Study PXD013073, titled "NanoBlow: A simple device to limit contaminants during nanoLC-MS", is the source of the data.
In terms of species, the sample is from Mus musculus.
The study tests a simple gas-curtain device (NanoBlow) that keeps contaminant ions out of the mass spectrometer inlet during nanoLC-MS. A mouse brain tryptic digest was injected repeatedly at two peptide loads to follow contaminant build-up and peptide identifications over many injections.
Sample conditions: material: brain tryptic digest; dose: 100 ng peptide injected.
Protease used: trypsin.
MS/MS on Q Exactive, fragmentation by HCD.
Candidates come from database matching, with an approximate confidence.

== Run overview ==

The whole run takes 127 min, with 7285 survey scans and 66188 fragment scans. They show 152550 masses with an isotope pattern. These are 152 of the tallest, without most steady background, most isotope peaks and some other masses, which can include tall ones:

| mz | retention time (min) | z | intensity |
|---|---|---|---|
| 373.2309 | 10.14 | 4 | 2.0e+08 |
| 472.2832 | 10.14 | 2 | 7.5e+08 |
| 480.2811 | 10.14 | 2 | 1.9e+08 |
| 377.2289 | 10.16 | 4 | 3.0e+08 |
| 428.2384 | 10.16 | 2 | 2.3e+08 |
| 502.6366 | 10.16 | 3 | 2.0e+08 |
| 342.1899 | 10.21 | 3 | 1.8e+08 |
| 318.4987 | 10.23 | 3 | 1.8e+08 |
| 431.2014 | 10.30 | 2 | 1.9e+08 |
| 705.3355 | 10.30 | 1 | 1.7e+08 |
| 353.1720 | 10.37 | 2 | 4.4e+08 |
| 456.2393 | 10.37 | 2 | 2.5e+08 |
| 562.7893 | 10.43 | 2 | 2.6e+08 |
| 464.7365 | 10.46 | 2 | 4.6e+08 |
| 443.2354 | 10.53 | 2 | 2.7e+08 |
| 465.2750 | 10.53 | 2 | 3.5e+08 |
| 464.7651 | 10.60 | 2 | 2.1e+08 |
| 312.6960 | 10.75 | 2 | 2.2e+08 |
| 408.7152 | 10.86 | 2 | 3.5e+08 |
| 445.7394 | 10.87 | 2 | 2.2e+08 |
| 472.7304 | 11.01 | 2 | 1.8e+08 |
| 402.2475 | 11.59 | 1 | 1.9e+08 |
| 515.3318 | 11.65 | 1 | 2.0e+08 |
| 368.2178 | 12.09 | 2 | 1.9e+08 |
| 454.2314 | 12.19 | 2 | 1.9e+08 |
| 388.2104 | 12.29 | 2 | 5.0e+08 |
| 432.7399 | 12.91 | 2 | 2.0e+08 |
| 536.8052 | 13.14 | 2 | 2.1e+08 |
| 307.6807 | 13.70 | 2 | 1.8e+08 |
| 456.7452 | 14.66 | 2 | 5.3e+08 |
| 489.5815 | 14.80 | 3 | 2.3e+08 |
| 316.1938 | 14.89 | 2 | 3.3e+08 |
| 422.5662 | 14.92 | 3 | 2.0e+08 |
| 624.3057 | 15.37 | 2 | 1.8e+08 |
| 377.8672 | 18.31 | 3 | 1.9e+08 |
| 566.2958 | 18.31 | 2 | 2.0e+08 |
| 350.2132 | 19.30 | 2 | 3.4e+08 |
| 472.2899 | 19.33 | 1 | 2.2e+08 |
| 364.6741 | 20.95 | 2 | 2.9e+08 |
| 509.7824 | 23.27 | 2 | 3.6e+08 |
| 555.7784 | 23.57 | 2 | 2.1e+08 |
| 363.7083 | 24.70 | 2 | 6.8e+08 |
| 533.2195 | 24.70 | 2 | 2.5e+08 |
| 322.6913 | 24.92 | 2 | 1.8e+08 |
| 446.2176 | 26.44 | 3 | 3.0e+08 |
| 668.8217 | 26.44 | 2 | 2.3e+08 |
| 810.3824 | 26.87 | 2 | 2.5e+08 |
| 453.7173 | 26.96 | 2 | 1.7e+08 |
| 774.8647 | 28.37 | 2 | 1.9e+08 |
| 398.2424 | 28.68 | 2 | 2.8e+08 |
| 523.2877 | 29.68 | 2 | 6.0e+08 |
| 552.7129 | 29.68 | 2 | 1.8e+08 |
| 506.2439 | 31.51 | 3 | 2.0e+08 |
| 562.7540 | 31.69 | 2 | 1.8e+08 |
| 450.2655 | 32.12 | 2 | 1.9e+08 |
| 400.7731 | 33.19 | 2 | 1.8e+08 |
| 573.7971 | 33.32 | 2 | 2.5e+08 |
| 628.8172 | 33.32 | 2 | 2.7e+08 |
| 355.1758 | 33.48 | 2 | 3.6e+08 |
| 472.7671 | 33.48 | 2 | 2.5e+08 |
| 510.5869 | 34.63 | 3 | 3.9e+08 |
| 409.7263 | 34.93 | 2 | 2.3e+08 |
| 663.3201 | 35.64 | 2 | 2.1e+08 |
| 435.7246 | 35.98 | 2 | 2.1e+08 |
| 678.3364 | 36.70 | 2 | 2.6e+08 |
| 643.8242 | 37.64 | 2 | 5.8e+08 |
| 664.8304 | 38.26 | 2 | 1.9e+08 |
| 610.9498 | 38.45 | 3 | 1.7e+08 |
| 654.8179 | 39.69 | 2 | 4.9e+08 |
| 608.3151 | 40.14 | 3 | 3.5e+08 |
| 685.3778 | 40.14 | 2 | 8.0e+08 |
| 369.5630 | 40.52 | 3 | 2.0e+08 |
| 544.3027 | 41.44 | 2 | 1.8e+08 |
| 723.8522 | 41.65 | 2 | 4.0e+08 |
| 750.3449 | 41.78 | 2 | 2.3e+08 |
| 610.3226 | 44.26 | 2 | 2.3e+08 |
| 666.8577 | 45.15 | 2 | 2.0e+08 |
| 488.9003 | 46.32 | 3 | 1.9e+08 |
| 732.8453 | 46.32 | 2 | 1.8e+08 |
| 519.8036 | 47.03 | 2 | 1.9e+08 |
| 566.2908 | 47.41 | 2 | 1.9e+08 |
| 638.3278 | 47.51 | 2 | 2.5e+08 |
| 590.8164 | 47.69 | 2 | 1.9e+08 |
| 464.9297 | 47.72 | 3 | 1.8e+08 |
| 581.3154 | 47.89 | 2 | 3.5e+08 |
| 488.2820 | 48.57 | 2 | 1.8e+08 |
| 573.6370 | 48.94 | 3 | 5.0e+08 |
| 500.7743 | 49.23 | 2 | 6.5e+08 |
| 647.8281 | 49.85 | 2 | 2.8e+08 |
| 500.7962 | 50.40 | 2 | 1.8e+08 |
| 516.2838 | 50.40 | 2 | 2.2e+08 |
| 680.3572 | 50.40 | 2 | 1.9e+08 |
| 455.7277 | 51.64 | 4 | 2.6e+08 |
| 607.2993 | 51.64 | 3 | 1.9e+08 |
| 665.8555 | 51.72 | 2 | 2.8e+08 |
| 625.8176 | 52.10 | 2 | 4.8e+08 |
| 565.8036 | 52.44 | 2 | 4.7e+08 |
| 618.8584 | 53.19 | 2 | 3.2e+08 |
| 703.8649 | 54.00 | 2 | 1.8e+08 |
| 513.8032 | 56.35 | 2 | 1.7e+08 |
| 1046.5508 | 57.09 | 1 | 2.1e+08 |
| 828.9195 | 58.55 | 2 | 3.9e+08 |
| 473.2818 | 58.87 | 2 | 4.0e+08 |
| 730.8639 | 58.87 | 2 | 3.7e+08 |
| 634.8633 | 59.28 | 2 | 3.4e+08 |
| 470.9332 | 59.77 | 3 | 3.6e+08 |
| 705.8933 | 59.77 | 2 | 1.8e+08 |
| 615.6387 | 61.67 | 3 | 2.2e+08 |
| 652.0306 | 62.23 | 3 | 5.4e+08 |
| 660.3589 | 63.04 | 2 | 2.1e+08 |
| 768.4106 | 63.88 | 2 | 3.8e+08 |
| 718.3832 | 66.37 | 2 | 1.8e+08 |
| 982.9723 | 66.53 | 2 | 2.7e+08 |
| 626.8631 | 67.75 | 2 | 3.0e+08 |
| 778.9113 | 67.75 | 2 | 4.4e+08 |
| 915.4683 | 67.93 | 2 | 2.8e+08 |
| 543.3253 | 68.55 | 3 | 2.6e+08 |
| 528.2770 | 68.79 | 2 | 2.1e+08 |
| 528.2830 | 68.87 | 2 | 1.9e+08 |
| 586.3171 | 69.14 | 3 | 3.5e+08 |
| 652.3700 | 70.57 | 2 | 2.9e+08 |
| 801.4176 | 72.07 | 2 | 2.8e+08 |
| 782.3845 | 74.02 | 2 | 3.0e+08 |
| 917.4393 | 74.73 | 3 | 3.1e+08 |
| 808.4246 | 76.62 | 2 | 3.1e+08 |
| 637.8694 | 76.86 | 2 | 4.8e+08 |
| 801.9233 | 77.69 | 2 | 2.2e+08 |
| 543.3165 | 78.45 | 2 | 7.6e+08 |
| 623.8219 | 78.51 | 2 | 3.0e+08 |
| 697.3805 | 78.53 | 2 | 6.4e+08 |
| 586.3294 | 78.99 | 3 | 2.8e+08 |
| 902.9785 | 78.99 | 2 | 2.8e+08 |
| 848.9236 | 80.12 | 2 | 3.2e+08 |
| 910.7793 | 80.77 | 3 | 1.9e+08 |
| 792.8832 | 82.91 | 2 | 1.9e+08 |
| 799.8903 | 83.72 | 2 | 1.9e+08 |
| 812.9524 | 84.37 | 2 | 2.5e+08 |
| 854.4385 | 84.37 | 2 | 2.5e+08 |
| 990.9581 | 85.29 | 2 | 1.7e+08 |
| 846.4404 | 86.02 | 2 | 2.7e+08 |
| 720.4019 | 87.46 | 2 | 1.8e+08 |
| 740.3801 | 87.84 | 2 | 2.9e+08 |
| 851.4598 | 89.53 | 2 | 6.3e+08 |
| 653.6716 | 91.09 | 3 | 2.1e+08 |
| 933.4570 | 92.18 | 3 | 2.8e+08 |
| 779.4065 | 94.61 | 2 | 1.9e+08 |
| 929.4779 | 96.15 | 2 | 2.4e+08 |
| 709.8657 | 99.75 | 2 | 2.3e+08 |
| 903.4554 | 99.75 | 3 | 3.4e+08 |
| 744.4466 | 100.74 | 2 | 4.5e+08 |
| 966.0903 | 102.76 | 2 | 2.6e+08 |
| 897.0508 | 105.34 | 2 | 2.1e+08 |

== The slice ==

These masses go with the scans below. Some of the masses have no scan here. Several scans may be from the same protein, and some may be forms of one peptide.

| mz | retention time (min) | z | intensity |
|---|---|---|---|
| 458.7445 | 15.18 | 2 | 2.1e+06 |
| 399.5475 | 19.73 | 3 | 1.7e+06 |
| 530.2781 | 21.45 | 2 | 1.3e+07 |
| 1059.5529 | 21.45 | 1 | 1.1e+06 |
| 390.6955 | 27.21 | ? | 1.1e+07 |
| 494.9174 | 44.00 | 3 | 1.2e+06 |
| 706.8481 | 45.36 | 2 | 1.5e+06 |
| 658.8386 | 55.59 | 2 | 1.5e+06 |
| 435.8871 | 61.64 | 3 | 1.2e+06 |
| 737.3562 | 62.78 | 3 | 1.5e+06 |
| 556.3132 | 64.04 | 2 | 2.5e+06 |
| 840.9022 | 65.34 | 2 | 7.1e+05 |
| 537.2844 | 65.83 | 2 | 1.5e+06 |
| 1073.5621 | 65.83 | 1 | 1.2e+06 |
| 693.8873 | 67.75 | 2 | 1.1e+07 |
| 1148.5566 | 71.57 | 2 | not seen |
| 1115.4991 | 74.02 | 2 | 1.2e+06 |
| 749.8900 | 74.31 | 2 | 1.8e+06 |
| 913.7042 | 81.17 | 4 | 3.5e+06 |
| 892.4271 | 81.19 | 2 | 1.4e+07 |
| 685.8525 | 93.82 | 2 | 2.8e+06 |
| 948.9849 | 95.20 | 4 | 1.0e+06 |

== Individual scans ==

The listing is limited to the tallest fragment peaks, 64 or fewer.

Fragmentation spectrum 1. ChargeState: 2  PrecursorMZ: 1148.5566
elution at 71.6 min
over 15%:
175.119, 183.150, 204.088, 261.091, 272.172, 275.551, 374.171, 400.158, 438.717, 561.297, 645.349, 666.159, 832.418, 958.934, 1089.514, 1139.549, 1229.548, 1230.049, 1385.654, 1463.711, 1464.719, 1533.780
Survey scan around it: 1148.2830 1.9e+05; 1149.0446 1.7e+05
Fragment ions: -
Putative IDs: unidentified

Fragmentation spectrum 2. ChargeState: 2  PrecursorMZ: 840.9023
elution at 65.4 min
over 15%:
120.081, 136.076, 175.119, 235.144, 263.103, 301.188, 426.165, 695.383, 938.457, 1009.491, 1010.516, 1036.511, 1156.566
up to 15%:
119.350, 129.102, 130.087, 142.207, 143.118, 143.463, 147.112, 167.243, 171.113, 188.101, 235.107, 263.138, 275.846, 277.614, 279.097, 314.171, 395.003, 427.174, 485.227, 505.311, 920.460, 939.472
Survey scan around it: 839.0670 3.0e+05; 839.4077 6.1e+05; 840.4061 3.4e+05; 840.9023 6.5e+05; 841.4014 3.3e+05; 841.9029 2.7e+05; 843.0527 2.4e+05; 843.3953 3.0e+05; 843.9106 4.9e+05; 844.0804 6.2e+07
Fragment ions:
mz,ion
120.081,Imm-F
129.102,y1-H2O
130.087,y1-NH3
136.076,Imm-Y
147.112,y1
235.107,a2
235.144,internal YV-CO
263.103,b2
263.138,internal YV
279.097,internal DY
426.165,b3
938.457,y8
1009.491,y9
1156.566,y10
Putative IDs:
1) FDYVFAENGTVQYK, probability 0.99

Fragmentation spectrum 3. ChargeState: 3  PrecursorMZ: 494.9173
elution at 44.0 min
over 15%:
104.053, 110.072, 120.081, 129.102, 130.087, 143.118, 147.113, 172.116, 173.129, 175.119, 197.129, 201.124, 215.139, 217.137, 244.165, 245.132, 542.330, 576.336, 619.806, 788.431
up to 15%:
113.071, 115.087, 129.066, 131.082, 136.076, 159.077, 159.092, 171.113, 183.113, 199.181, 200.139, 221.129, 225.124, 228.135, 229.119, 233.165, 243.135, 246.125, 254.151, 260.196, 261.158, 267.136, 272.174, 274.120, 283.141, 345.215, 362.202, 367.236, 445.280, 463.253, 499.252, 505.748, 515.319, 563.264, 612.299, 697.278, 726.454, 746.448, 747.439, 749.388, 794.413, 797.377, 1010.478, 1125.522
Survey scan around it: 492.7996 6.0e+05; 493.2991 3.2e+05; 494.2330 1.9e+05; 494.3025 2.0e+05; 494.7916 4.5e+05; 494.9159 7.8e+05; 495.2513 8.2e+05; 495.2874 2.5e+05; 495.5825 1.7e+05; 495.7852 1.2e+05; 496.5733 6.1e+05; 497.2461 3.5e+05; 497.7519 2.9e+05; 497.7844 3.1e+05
Fragment ions:
mz,ion
104.053,Imm-M
110.072,Imm-H
129.102,y1-H2O
130.087,y1-NH3
147.113,y1
217.137,a2
245.132,b2
260.196,y2
283.141,internal PGQ
445.280,y4
505.748,y9 2+
542.330,y5
563.264,y10 2+
619.806,y11 2+
794.413,y7
1010.478,y9
1125.522,y10
Putative IDs:
1) MLLDSEDHPGQLK, probability 0.99

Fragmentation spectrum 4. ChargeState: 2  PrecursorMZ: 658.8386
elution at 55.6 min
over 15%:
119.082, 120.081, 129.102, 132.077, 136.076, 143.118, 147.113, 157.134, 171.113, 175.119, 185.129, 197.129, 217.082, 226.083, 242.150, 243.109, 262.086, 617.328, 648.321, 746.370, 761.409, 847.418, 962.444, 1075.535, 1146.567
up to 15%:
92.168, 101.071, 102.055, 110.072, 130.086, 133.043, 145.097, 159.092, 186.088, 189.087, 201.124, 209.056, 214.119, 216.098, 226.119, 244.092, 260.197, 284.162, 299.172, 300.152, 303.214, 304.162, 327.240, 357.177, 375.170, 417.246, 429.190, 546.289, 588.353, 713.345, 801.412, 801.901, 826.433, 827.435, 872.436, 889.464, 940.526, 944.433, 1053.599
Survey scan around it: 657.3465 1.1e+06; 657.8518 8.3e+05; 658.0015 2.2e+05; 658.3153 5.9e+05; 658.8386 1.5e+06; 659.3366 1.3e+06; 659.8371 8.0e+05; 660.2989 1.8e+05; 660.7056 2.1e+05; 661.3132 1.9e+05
Fragment ions:
mz,ion
102.055,Imm-E
143.118,a2
157.134,internal LA-CO
171.113,b2
175.119,y1
185.129,internal LA
189.087,internal DT-CO
217.082,internal DT
242.150,b3
304.162,y2
417.246,y3
546.289,y4
617.328,y5
746.370,y6
847.418,y7
944.433,y8-H2O
962.444,y8
1075.535,y9
1146.567,y10
Putative IDs:
1) GLALDTEAELER, probability 0.99
Probably mixed in: NQWQLSADDLK, charge 2, m/z 659.32; its peaks: y1 147.113, b2 243.109, y2 260.197, b3 429.190, y6 648.321, y7 761.409, y8 889.464

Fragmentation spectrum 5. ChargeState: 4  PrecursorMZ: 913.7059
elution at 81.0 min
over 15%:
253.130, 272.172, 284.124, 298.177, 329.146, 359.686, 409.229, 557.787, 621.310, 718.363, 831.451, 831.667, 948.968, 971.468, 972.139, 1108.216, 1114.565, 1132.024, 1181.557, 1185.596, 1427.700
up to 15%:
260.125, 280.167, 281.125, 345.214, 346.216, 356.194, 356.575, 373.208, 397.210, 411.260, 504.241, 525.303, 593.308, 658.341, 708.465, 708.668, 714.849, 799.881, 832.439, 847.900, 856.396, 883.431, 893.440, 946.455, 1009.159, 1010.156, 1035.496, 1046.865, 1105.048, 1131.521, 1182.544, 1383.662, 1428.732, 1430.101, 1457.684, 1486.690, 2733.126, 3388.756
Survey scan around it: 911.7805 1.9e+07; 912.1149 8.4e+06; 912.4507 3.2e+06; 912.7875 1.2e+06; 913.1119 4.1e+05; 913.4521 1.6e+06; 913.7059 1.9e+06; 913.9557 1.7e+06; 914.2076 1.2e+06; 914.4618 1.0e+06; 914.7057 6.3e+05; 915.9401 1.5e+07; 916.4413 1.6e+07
Fragment ions:
mz,ion
272.172,y2
280.167,internal PSI-H2O
284.124,internal PAD
298.177,internal PSI
329.146,b3
356.194,internal LGGQ
359.686,y6 2+
397.210,internal PADL
409.229,y3
411.260,internal PSIL
557.787,y10 2+
593.308,y11 2+
621.310,y5
718.363,y6
831.451,y7
893.440,y25 3+
971.468,y27 3+
1009.159,y28 3+
1046.865,y29 3+
1108.216,y31 3+
1114.565,y10
1185.596,y11
1427.700,y14
Putative IDs:
1) DVNPSILFSSQQEHQDTLALGGQAPADLPPDHPR as its M+1 isotope, probability 0.20
2) DVNPSILFSSQ(deam)QEHQDTLALGGQAPADLPPDHPR, probability 0.20
3) DVNPSILFSSQQ(deam)EHQDTLALGGQAPADLPPDHPR, probability 0.20
4) DVNPSILFSSQQEHQ(deam)DTLALGGQAPADLPPDHPR, probability 0.20

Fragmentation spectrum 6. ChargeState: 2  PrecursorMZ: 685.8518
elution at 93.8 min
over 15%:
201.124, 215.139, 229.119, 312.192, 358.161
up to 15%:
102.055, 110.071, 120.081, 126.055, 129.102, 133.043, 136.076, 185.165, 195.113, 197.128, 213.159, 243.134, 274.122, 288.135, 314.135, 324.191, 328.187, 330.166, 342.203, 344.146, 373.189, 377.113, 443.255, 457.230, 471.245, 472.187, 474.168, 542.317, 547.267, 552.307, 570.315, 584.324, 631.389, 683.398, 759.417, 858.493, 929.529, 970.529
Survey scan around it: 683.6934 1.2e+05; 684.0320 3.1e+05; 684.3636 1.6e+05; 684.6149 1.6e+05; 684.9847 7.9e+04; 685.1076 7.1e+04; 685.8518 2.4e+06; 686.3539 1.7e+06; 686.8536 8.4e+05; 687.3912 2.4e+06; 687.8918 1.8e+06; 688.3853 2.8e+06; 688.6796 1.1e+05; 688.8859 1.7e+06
Fragment ions:
mz,ion
102.055,Imm-E
133.043,Imm-C(cam)
185.165,internal IV-CO
195.113,internal PP
197.128,y2-H2O
201.124,a2
213.159,internal IV
215.139,y2
229.119,b2
243.134,internal LE
274.122,internal LC(cam)
312.192,y3
314.135,internal SEP
324.191,internal EIV-H2O
330.166,a3
342.203,internal EIV
358.161,b3
373.189,internal VLC(cam)
377.113,internal C(cam)SE
471.245,b4
474.168,internal C(cam)SEP
542.317,a5
552.307,b5-H2O
570.315,b5
683.398,b6
Putative IDs:
1) DLEIVLC(cam)SEPPV, probability 0.99

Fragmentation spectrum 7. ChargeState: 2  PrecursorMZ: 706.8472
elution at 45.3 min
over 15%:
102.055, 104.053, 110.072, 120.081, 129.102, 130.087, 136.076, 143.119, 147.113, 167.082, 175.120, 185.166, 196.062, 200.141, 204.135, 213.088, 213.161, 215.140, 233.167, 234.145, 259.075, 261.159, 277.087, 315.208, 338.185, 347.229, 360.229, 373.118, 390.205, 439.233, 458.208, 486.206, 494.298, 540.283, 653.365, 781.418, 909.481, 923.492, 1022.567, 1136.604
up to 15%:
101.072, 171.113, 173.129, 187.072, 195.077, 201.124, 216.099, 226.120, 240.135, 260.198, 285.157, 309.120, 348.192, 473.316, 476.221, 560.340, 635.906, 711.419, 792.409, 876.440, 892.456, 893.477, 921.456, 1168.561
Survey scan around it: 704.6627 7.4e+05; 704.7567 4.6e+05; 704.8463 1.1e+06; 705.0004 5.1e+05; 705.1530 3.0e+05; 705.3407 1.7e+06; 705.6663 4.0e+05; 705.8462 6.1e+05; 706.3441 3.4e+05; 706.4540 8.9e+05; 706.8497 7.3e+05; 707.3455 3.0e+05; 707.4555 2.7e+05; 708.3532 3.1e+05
Fragment ions:
mz,ion
101.072,Imm-Q
102.055,a1
104.053,Imm-M
136.076,Imm-Y
175.120,y1
213.088,b2-CH4SO
259.075,b2-H2O
277.087,b2
338.185,y2
373.118,b3-H2O
439.233,y3
486.206,b4-H2O
540.283,y4
653.365,y5
781.418,y6
892.456,y7-NH3
909.481,y7
1022.567,y8
1136.604,y9
Putative IDs:
1) EM(ox)NIQQLTTYR, probability 0.99

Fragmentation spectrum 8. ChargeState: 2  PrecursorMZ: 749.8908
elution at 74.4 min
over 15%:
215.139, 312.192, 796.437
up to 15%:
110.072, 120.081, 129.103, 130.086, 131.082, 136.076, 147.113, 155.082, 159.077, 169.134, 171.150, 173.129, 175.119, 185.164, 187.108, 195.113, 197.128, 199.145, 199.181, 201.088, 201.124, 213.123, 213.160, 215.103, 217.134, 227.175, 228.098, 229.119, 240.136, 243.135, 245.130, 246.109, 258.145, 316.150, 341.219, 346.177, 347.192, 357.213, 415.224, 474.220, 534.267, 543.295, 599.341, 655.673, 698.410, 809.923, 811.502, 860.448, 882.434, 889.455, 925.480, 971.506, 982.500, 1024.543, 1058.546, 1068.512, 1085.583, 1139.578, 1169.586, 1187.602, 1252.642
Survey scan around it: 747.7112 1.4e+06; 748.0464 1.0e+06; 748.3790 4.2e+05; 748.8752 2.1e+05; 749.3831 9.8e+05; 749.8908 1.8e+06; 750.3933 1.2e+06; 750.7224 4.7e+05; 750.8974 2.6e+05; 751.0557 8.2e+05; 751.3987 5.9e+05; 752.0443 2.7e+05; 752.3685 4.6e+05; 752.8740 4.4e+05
Compared with scan 6, this peptide measures about 128.08 Da heavier. The peaks in common include scan 6's y2 and y3. Shifted by that mass: scan 6's b5 to 698.410 (b6 here).
Fragment ions:
mz,ion
185.164,internal IV-CO
195.113,internal PP
197.128,y2-H2O
201.124,internal DL-CO
213.160,internal IV
215.139,y2
229.119,internal DL
243.135,internal LE
312.192,y3
357.213,b3
599.341,b5
698.410,b6
811.502,b7
882.434,y8-H2O
1058.546,b9
1169.586,b10-H2O
1187.602,b10
Putative IDs:
1) KDLEIVLC(cam)SEPPV, probability 0.90

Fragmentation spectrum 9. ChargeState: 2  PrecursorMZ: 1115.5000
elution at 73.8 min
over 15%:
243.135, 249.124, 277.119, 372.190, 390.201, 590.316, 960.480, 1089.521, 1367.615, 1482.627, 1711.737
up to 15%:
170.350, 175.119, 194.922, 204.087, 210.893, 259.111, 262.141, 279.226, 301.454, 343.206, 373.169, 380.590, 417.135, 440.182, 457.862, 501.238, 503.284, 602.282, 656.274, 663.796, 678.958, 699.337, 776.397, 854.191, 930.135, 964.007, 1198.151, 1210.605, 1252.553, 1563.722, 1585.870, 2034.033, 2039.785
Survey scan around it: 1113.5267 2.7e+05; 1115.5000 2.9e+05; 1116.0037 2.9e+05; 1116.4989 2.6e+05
Fragment ions:
mz,ion
243.135,internal LE
249.124,a2
259.111,b2-H2O
262.141,y2
277.119,b2
372.190,b3-H2O
373.169,y3-NH3
390.201,b3
501.238,b4-H2O
503.284,y4
590.316,y5
602.282,b5-H2O
776.397,y6
960.480,y8
1089.521,y9
1367.615,y11
1482.627,y12
1711.737,y14
Putative IDs:
1) EFLETQDDYEPSWSLQDK, probability 0.99

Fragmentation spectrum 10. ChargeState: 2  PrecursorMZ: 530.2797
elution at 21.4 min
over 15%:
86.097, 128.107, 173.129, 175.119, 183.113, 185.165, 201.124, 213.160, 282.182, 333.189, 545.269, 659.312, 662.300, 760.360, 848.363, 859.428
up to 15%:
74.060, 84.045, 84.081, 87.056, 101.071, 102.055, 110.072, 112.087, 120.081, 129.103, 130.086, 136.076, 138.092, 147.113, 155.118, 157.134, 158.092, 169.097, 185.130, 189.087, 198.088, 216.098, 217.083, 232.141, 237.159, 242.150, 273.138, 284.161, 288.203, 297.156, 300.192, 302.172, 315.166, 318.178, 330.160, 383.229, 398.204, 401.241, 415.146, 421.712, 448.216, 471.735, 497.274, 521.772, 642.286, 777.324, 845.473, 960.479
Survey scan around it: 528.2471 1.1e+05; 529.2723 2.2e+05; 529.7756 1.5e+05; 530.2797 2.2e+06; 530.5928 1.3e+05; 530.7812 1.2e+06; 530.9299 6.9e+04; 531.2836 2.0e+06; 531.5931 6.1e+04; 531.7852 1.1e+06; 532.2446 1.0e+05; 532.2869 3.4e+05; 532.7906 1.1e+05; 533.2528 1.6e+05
Fragment ions:
mz,ion
74.060,Imm-T
87.056,Imm-N
112.087,Imm-R-NH3
158.092,y1-NH3
173.129,a2
175.119,y1
183.113,b2-H2O
189.087,internal DT-CO
198.088,internal TN-H2O
201.124,b2
216.098,internal TN
217.083,internal DT
232.141,y2
273.138,y5 2+
282.182,b3-H2O
284.161,internal TVT-H2O
297.156,internal VTN-H2O
300.192,b3
302.172,internal TVT
315.166,internal VTN
330.160,y6 2+
333.189,y3
383.229,b4-H2O
401.241,b4
448.216,y4
471.735,y9-H2O 2+
497.274,b5-H2O
545.269,y5
642.286,y6-NH3
659.312,y6
760.360,y7
859.428,y8
960.479,y9
Putative IDs:
1) VTVTNPDTGR, probability 0.99

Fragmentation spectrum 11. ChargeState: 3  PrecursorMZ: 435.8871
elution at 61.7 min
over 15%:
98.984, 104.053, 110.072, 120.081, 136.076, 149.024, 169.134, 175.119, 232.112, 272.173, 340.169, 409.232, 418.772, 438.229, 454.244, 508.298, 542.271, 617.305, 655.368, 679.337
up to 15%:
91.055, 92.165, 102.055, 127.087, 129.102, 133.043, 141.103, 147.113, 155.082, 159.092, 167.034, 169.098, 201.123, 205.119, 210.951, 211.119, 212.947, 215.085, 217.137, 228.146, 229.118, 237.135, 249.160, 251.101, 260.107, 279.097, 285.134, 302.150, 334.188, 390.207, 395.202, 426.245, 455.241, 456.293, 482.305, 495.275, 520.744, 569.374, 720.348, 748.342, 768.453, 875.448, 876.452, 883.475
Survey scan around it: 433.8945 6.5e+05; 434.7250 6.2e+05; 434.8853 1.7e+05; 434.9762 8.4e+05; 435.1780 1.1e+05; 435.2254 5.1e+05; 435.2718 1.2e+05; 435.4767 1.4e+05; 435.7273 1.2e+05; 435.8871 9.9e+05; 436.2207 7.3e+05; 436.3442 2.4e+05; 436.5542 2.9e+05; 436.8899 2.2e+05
Fragment ions:
mz,ion
110.072,Imm-H
120.081,Imm-F
133.043,a1
136.076,Imm-Y
175.119,y1
201.123,internal DL-CO
205.119,y3 2+
229.118,internal DL
232.112,a2
237.135,internal VH
251.101,internal YD-CO
260.107,b2
272.173,y2
279.097,internal YD
334.188,internal VHP
409.232,y3
508.298,y4
655.368,y5
768.453,y6
883.475,y7
Putative IDs:
1) C(cam)VYDLFVHPR, probability 0.99

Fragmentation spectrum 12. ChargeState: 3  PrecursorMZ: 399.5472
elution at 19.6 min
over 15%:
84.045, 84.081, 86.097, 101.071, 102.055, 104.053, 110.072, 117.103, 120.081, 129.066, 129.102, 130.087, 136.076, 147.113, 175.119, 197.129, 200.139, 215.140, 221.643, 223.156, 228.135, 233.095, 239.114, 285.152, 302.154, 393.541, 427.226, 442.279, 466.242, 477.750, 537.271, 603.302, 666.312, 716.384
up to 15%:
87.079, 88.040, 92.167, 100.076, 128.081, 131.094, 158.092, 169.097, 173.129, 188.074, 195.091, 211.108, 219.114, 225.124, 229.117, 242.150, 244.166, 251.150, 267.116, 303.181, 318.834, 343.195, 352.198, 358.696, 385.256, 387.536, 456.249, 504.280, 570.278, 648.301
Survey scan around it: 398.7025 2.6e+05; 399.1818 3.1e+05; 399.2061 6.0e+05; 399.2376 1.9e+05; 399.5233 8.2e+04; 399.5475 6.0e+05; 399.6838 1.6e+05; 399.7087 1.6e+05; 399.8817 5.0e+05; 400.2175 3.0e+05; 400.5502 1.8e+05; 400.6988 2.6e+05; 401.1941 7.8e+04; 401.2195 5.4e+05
Fragment ions:
mz,ion
84.045,Imm-E-H2O
86.097,Imm-L/I
101.071,Imm-Q
102.055,a1
110.072,Imm-H
136.076,Imm-Y
158.092,y1-NH3
175.119,y1
215.140,a2
223.156,internal HI-CO
225.124,b2-H2O
239.114,internal TH
251.150,internal HI
285.152,y6 3+
302.154,y4 2+
303.181,y2
318.834,y7 3+
352.198,internal ITH
358.696,y5 2+
393.541,parent-H2O 3+
427.226,y6 2+
466.242,y3
477.750,y7 2+
603.302,y4
716.384,y5
Putative IDs:
1) EITHIHYQR, probability 0.99

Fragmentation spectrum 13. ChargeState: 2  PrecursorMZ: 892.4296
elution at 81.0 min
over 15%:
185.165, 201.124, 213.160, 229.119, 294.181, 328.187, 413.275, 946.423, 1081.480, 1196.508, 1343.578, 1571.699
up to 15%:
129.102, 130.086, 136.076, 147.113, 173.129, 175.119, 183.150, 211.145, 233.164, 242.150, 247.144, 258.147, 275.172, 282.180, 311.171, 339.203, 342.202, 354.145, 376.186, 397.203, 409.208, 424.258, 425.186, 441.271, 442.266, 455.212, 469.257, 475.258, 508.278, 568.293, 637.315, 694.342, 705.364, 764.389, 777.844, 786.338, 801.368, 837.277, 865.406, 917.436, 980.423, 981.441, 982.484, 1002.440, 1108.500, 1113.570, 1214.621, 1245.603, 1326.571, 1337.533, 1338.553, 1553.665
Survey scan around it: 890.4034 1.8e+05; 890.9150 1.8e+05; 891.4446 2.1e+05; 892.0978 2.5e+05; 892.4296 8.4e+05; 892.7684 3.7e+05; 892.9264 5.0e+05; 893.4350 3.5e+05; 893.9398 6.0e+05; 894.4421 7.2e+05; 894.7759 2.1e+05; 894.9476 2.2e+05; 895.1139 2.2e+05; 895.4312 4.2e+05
Fragment ions:
mz,ion
129.102,y1-H2O
130.086,y1-NH3
147.113,y1
185.165,a2
201.124,internal ID-CO
213.160,b2
229.119,internal ID
294.181,y2
328.187,b3
342.202,internal IDI
376.186,internal DIF
409.208,y3
413.275,a4
441.271,b4
508.278,y4
637.315,y5
694.342,y6
865.406,y8
1081.480,y10
1196.508,y11
1343.578,y12
1553.665,y14-H2O
1571.699,y14
Putative IDs:
1) VIDIFDTDGNGEVDFK, probability 0.99

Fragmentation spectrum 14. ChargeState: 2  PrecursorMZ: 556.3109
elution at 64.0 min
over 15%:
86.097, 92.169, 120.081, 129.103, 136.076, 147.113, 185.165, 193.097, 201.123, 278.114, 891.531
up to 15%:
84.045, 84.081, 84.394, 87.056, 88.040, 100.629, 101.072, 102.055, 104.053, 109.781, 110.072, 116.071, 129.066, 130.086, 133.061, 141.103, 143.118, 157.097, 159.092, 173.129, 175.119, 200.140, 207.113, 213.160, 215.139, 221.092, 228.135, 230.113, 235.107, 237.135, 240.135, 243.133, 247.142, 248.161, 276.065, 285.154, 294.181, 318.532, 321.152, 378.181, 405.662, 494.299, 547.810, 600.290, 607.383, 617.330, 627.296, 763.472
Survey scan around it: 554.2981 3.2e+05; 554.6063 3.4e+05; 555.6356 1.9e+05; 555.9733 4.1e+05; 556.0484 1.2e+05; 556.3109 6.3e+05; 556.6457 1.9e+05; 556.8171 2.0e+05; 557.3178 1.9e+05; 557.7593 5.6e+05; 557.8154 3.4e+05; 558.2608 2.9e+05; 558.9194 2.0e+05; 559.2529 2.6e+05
Fragment ions:
mz,ion
84.081,Imm-K-NH3
86.097,Imm-L/I
101.072,internal GA-CO
120.081,Imm-F
129.066,internal GA
129.103,y1-H2O
130.086,y1-NH3
136.076,Imm-Y
147.113,y1
157.097,internal GV
173.129,internal TV-CO
185.165,internal VI-CO
193.097,a2
201.123,internal TV
213.160,internal VI
215.139,internal IT
221.092,b2
228.135,internal AGV
278.114,b3
285.154,internal GAGV
294.181,y2
494.299,y4
607.383,y5
763.472,y7
891.531,y9
Putative IDs:
1) GYGAGVITVFK, probability 0.99

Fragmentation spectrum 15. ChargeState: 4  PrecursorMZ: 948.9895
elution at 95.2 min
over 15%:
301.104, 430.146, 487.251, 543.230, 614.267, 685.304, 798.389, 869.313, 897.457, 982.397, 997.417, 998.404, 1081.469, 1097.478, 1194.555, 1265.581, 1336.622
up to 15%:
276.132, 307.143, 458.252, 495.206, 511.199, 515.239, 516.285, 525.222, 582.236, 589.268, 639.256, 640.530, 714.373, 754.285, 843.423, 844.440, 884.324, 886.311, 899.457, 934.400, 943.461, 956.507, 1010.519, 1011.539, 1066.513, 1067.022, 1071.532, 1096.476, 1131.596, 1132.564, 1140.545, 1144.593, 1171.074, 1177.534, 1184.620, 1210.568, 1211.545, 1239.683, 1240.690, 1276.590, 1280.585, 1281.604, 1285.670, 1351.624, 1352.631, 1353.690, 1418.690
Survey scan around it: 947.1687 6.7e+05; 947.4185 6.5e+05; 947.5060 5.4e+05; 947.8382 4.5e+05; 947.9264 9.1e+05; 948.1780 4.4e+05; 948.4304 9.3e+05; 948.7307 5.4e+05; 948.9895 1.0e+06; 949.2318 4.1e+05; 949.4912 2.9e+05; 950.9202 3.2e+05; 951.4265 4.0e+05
Fragment ions:
mz,ion
487.251,y4
589.268,b10 2+
714.373,y6
843.423,y7
956.507,y8
1066.513,b18 2+
1067.022,b18 2+ isotope
1071.532,y9
1177.534,b10
1184.620,y10
1276.590,b11
1285.670,y11
Putative IDs:
1) FTKPELDAC(cam)DVPEKYPQLFQVTLDIEVQPQDK as its M+2 isotope, probability 0.45
2) FTKPELDAC(cam)DVPEKYPQ(deam)LFQVTLDIEVQPQDK as its M+1 isotope, probability 0.40
3) FTKPELDAC(cam)DVPEKYPQLFQ(deam)VTLDIEVQPQDK as its M+1 isotope, probability 0.05
The extra dalton could be deamidation or an isotope peak.

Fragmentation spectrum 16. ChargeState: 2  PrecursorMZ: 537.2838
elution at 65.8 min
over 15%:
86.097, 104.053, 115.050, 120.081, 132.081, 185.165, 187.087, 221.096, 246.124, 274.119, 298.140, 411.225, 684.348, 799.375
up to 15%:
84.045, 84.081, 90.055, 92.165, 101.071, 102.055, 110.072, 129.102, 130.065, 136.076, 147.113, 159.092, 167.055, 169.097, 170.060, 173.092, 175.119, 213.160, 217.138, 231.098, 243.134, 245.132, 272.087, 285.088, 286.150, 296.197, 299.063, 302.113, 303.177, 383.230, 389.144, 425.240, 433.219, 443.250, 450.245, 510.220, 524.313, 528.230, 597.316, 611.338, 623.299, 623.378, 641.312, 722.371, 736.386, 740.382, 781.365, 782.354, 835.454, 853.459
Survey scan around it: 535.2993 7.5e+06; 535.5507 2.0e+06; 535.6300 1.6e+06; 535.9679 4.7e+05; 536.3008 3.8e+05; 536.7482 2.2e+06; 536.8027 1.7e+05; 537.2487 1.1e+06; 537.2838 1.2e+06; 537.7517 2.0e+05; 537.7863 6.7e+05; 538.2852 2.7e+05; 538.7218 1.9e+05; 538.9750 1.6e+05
Fragment ions:
mz,ion
84.045,Imm-E-H2O
86.097,Imm-L/I
90.055,y1
102.055,Imm-E
104.053,Imm-M
185.165,a2
213.160,b2
221.096,y2
296.197,b3-H2O
298.140,internal EPA
411.225,internal PAEI
425.240,b4-H2O
443.250,b4
611.338,b6
722.371,b7-H2O
740.382,b7
835.454,b8-H2O
853.459,b8
Putative IDs:
1) LVTEPAEIMA, probability 0.99
Probably mixed in: SWDSFFQR, charge 2, m/z 536.75; its peaks: y1 175.119, b2 274.119, y2 303.177, b3 389.144, y3 450.245, y4 597.316, y5 684.348, y6 799.375

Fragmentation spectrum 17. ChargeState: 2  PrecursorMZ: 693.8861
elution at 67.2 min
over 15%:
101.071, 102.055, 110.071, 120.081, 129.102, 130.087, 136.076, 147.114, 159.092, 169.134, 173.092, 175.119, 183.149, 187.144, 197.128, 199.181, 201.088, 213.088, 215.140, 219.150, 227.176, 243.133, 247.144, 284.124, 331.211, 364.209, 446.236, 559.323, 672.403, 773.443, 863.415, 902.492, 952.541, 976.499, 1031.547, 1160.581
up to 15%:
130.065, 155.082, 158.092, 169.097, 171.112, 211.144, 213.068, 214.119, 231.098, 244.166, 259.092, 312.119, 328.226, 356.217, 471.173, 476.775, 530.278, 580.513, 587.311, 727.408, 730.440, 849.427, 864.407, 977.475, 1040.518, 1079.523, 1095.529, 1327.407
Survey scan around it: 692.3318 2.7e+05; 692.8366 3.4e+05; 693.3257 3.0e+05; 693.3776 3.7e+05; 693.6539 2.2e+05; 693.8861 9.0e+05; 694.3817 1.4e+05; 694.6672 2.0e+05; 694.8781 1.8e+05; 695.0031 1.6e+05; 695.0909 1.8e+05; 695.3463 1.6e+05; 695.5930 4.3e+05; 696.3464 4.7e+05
Fragment ions:
mz,ion
102.055,Imm-E
158.092,y1-NH3
175.119,y1
199.181,a2
227.176,b2
328.226,a3
331.211,y3
356.217,b3
446.236,y4
559.323,y5
672.403,y6
773.443,y7
902.492,y8
1031.547,y9
1160.581,y10
Putative IDs:
1) LLEEETLIDGVR, probability 0.99

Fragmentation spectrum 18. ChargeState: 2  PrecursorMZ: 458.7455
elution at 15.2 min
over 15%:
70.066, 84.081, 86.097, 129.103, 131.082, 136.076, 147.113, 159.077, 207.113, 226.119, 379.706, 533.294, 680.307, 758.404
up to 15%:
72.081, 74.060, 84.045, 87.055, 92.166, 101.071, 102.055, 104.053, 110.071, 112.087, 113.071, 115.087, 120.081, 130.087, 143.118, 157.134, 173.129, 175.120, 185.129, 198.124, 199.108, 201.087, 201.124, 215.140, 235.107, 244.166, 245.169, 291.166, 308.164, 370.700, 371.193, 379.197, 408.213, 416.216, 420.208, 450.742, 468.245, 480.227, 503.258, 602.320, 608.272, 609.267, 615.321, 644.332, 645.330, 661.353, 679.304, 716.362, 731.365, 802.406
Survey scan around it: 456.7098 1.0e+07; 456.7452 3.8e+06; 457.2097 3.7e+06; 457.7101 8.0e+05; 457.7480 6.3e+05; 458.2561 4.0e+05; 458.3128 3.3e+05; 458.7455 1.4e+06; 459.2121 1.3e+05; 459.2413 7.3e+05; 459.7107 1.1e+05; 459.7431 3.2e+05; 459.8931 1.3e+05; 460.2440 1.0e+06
Fragment ions:
mz,ion
70.066,Imm-P
84.045,Imm-E-H2O
84.081,Imm-K-NH3
86.097,Imm-L/I
101.071,Imm-Q
102.055,Imm-E
129.103,y1-H2O
130.087,y1-NH3
131.082,a2
147.113,y1
159.077,b2
198.124,internal PQ-CO
226.119,internal PQ
291.166,y3
370.700,y7-H2O 2+
371.193,y7-NH3 2+
379.706,y7 2+
420.208,y4
468.245,internal PQIE
533.294,y5
644.332,y6-NH3
661.353,y6
758.404,y7
Putative IDs:
1) SAPQIEGSK, probability 0.99

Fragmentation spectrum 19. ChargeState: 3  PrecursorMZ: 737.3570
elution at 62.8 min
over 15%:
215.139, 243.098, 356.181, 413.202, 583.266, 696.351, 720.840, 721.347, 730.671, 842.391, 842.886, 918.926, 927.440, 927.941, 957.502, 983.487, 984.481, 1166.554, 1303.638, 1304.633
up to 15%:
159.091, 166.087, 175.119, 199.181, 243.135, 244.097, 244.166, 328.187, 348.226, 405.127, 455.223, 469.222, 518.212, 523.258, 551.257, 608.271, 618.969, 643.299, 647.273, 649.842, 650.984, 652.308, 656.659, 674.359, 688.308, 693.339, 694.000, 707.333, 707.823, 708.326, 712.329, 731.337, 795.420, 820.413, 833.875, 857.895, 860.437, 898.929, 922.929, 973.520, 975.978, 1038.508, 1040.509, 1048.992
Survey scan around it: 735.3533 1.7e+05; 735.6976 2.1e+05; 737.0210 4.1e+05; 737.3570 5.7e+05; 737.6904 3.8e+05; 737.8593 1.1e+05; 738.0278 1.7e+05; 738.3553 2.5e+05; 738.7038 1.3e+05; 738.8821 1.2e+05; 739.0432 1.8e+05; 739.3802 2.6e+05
Fragment ions:
mz,ion
175.119,y1
215.139,internal EL-CO
243.098,b2
243.135,internal EL
328.187,a3
356.181,b3
413.202,b4
469.222,y3
518.212,internal NEHH
583.266,y4
696.351,y5
708.326,b12 2+
712.329,y11-H2O 2+
721.347,y11 2+
731.337,parent-H2O 3+
795.420,y6
833.875,y13-H2O 2+
842.886,y13 2+
918.926,y15-H2O 2+
927.941,y15 2+
975.978,y16-NH3 2+
984.481,y16 2+
1048.992,y17 2+
Putative IDs:
1) (ac)-AELGLNEHHQDEVINYMR, probability 0.99

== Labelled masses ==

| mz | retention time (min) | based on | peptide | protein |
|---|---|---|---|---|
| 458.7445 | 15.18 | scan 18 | SAPQIEGSK | Wipf3 |
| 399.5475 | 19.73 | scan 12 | EITHIHYQR | Cntn1 |
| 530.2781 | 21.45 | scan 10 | VTVTNPDTGR | Cntn1 |
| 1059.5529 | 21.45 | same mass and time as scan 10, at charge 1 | VTVTNPDTGR | Cntn1 |
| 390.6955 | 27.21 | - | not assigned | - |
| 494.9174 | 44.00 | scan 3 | MLLDSEDHPGQLK | Pycr2 |
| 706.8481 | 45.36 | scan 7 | EM(ox)NIQQLTTYR | Calb2 |
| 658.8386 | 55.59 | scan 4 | GLALDTEAELER | Snap47 |
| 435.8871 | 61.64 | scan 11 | C(cam)VYDLFVHPR | Setd7 |
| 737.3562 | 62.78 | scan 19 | (ac)-AELGLNEHHQDEVINYMR | Lztfl1 (or a close relative) |
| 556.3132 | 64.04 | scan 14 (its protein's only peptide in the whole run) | GYGAGVITVFK | Adprs (rests on one peptide) |
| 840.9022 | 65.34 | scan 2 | FDYVFAENGTVQYK | Pmm1 |
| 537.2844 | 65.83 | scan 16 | LVTEPAEIMA | Cap2 |
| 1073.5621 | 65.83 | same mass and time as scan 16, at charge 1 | LVTEPAEIMA | Cap2 |
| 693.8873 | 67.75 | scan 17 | LLEEETLIDGVR | Cyp46a1 |
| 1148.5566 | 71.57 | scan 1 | not assigned | - |
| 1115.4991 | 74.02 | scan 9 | EFLETQDDYEPSWSLQDK | Arfgap1 |
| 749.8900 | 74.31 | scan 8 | KDLEIVLC(cam)SEPPV | Calb2 |
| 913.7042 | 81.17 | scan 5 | DVNPSILFSSQQEHQDTLALGGQAPADLPPDHPR as its M+1 isotope (only a guess) | Dnajc6, if the peptide is right |
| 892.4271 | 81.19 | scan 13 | VIDIFDTDGNGEVDFK | Ppp3r1 |
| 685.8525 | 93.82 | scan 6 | DLEIVLC(cam)SEPPV | Calb2 |
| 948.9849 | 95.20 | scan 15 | FTKPELDAC(cam)DVPEKYPQLFQVTLDIEVQPQDK as its M+2 isotope (uncertain) | Dnajc6 |

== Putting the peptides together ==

- Scans 6, 7 and 8: 3 peptides of Calretinin (Calb2, Q08331). These scans cover residues 234-244 and 259-271 of its 271 residues.
- Scans 10 and 12: 2 peptides of Contactin-1 (Cntn1, P12960). These scans cover residues 552-560 and 759-768 of its 1020 residues.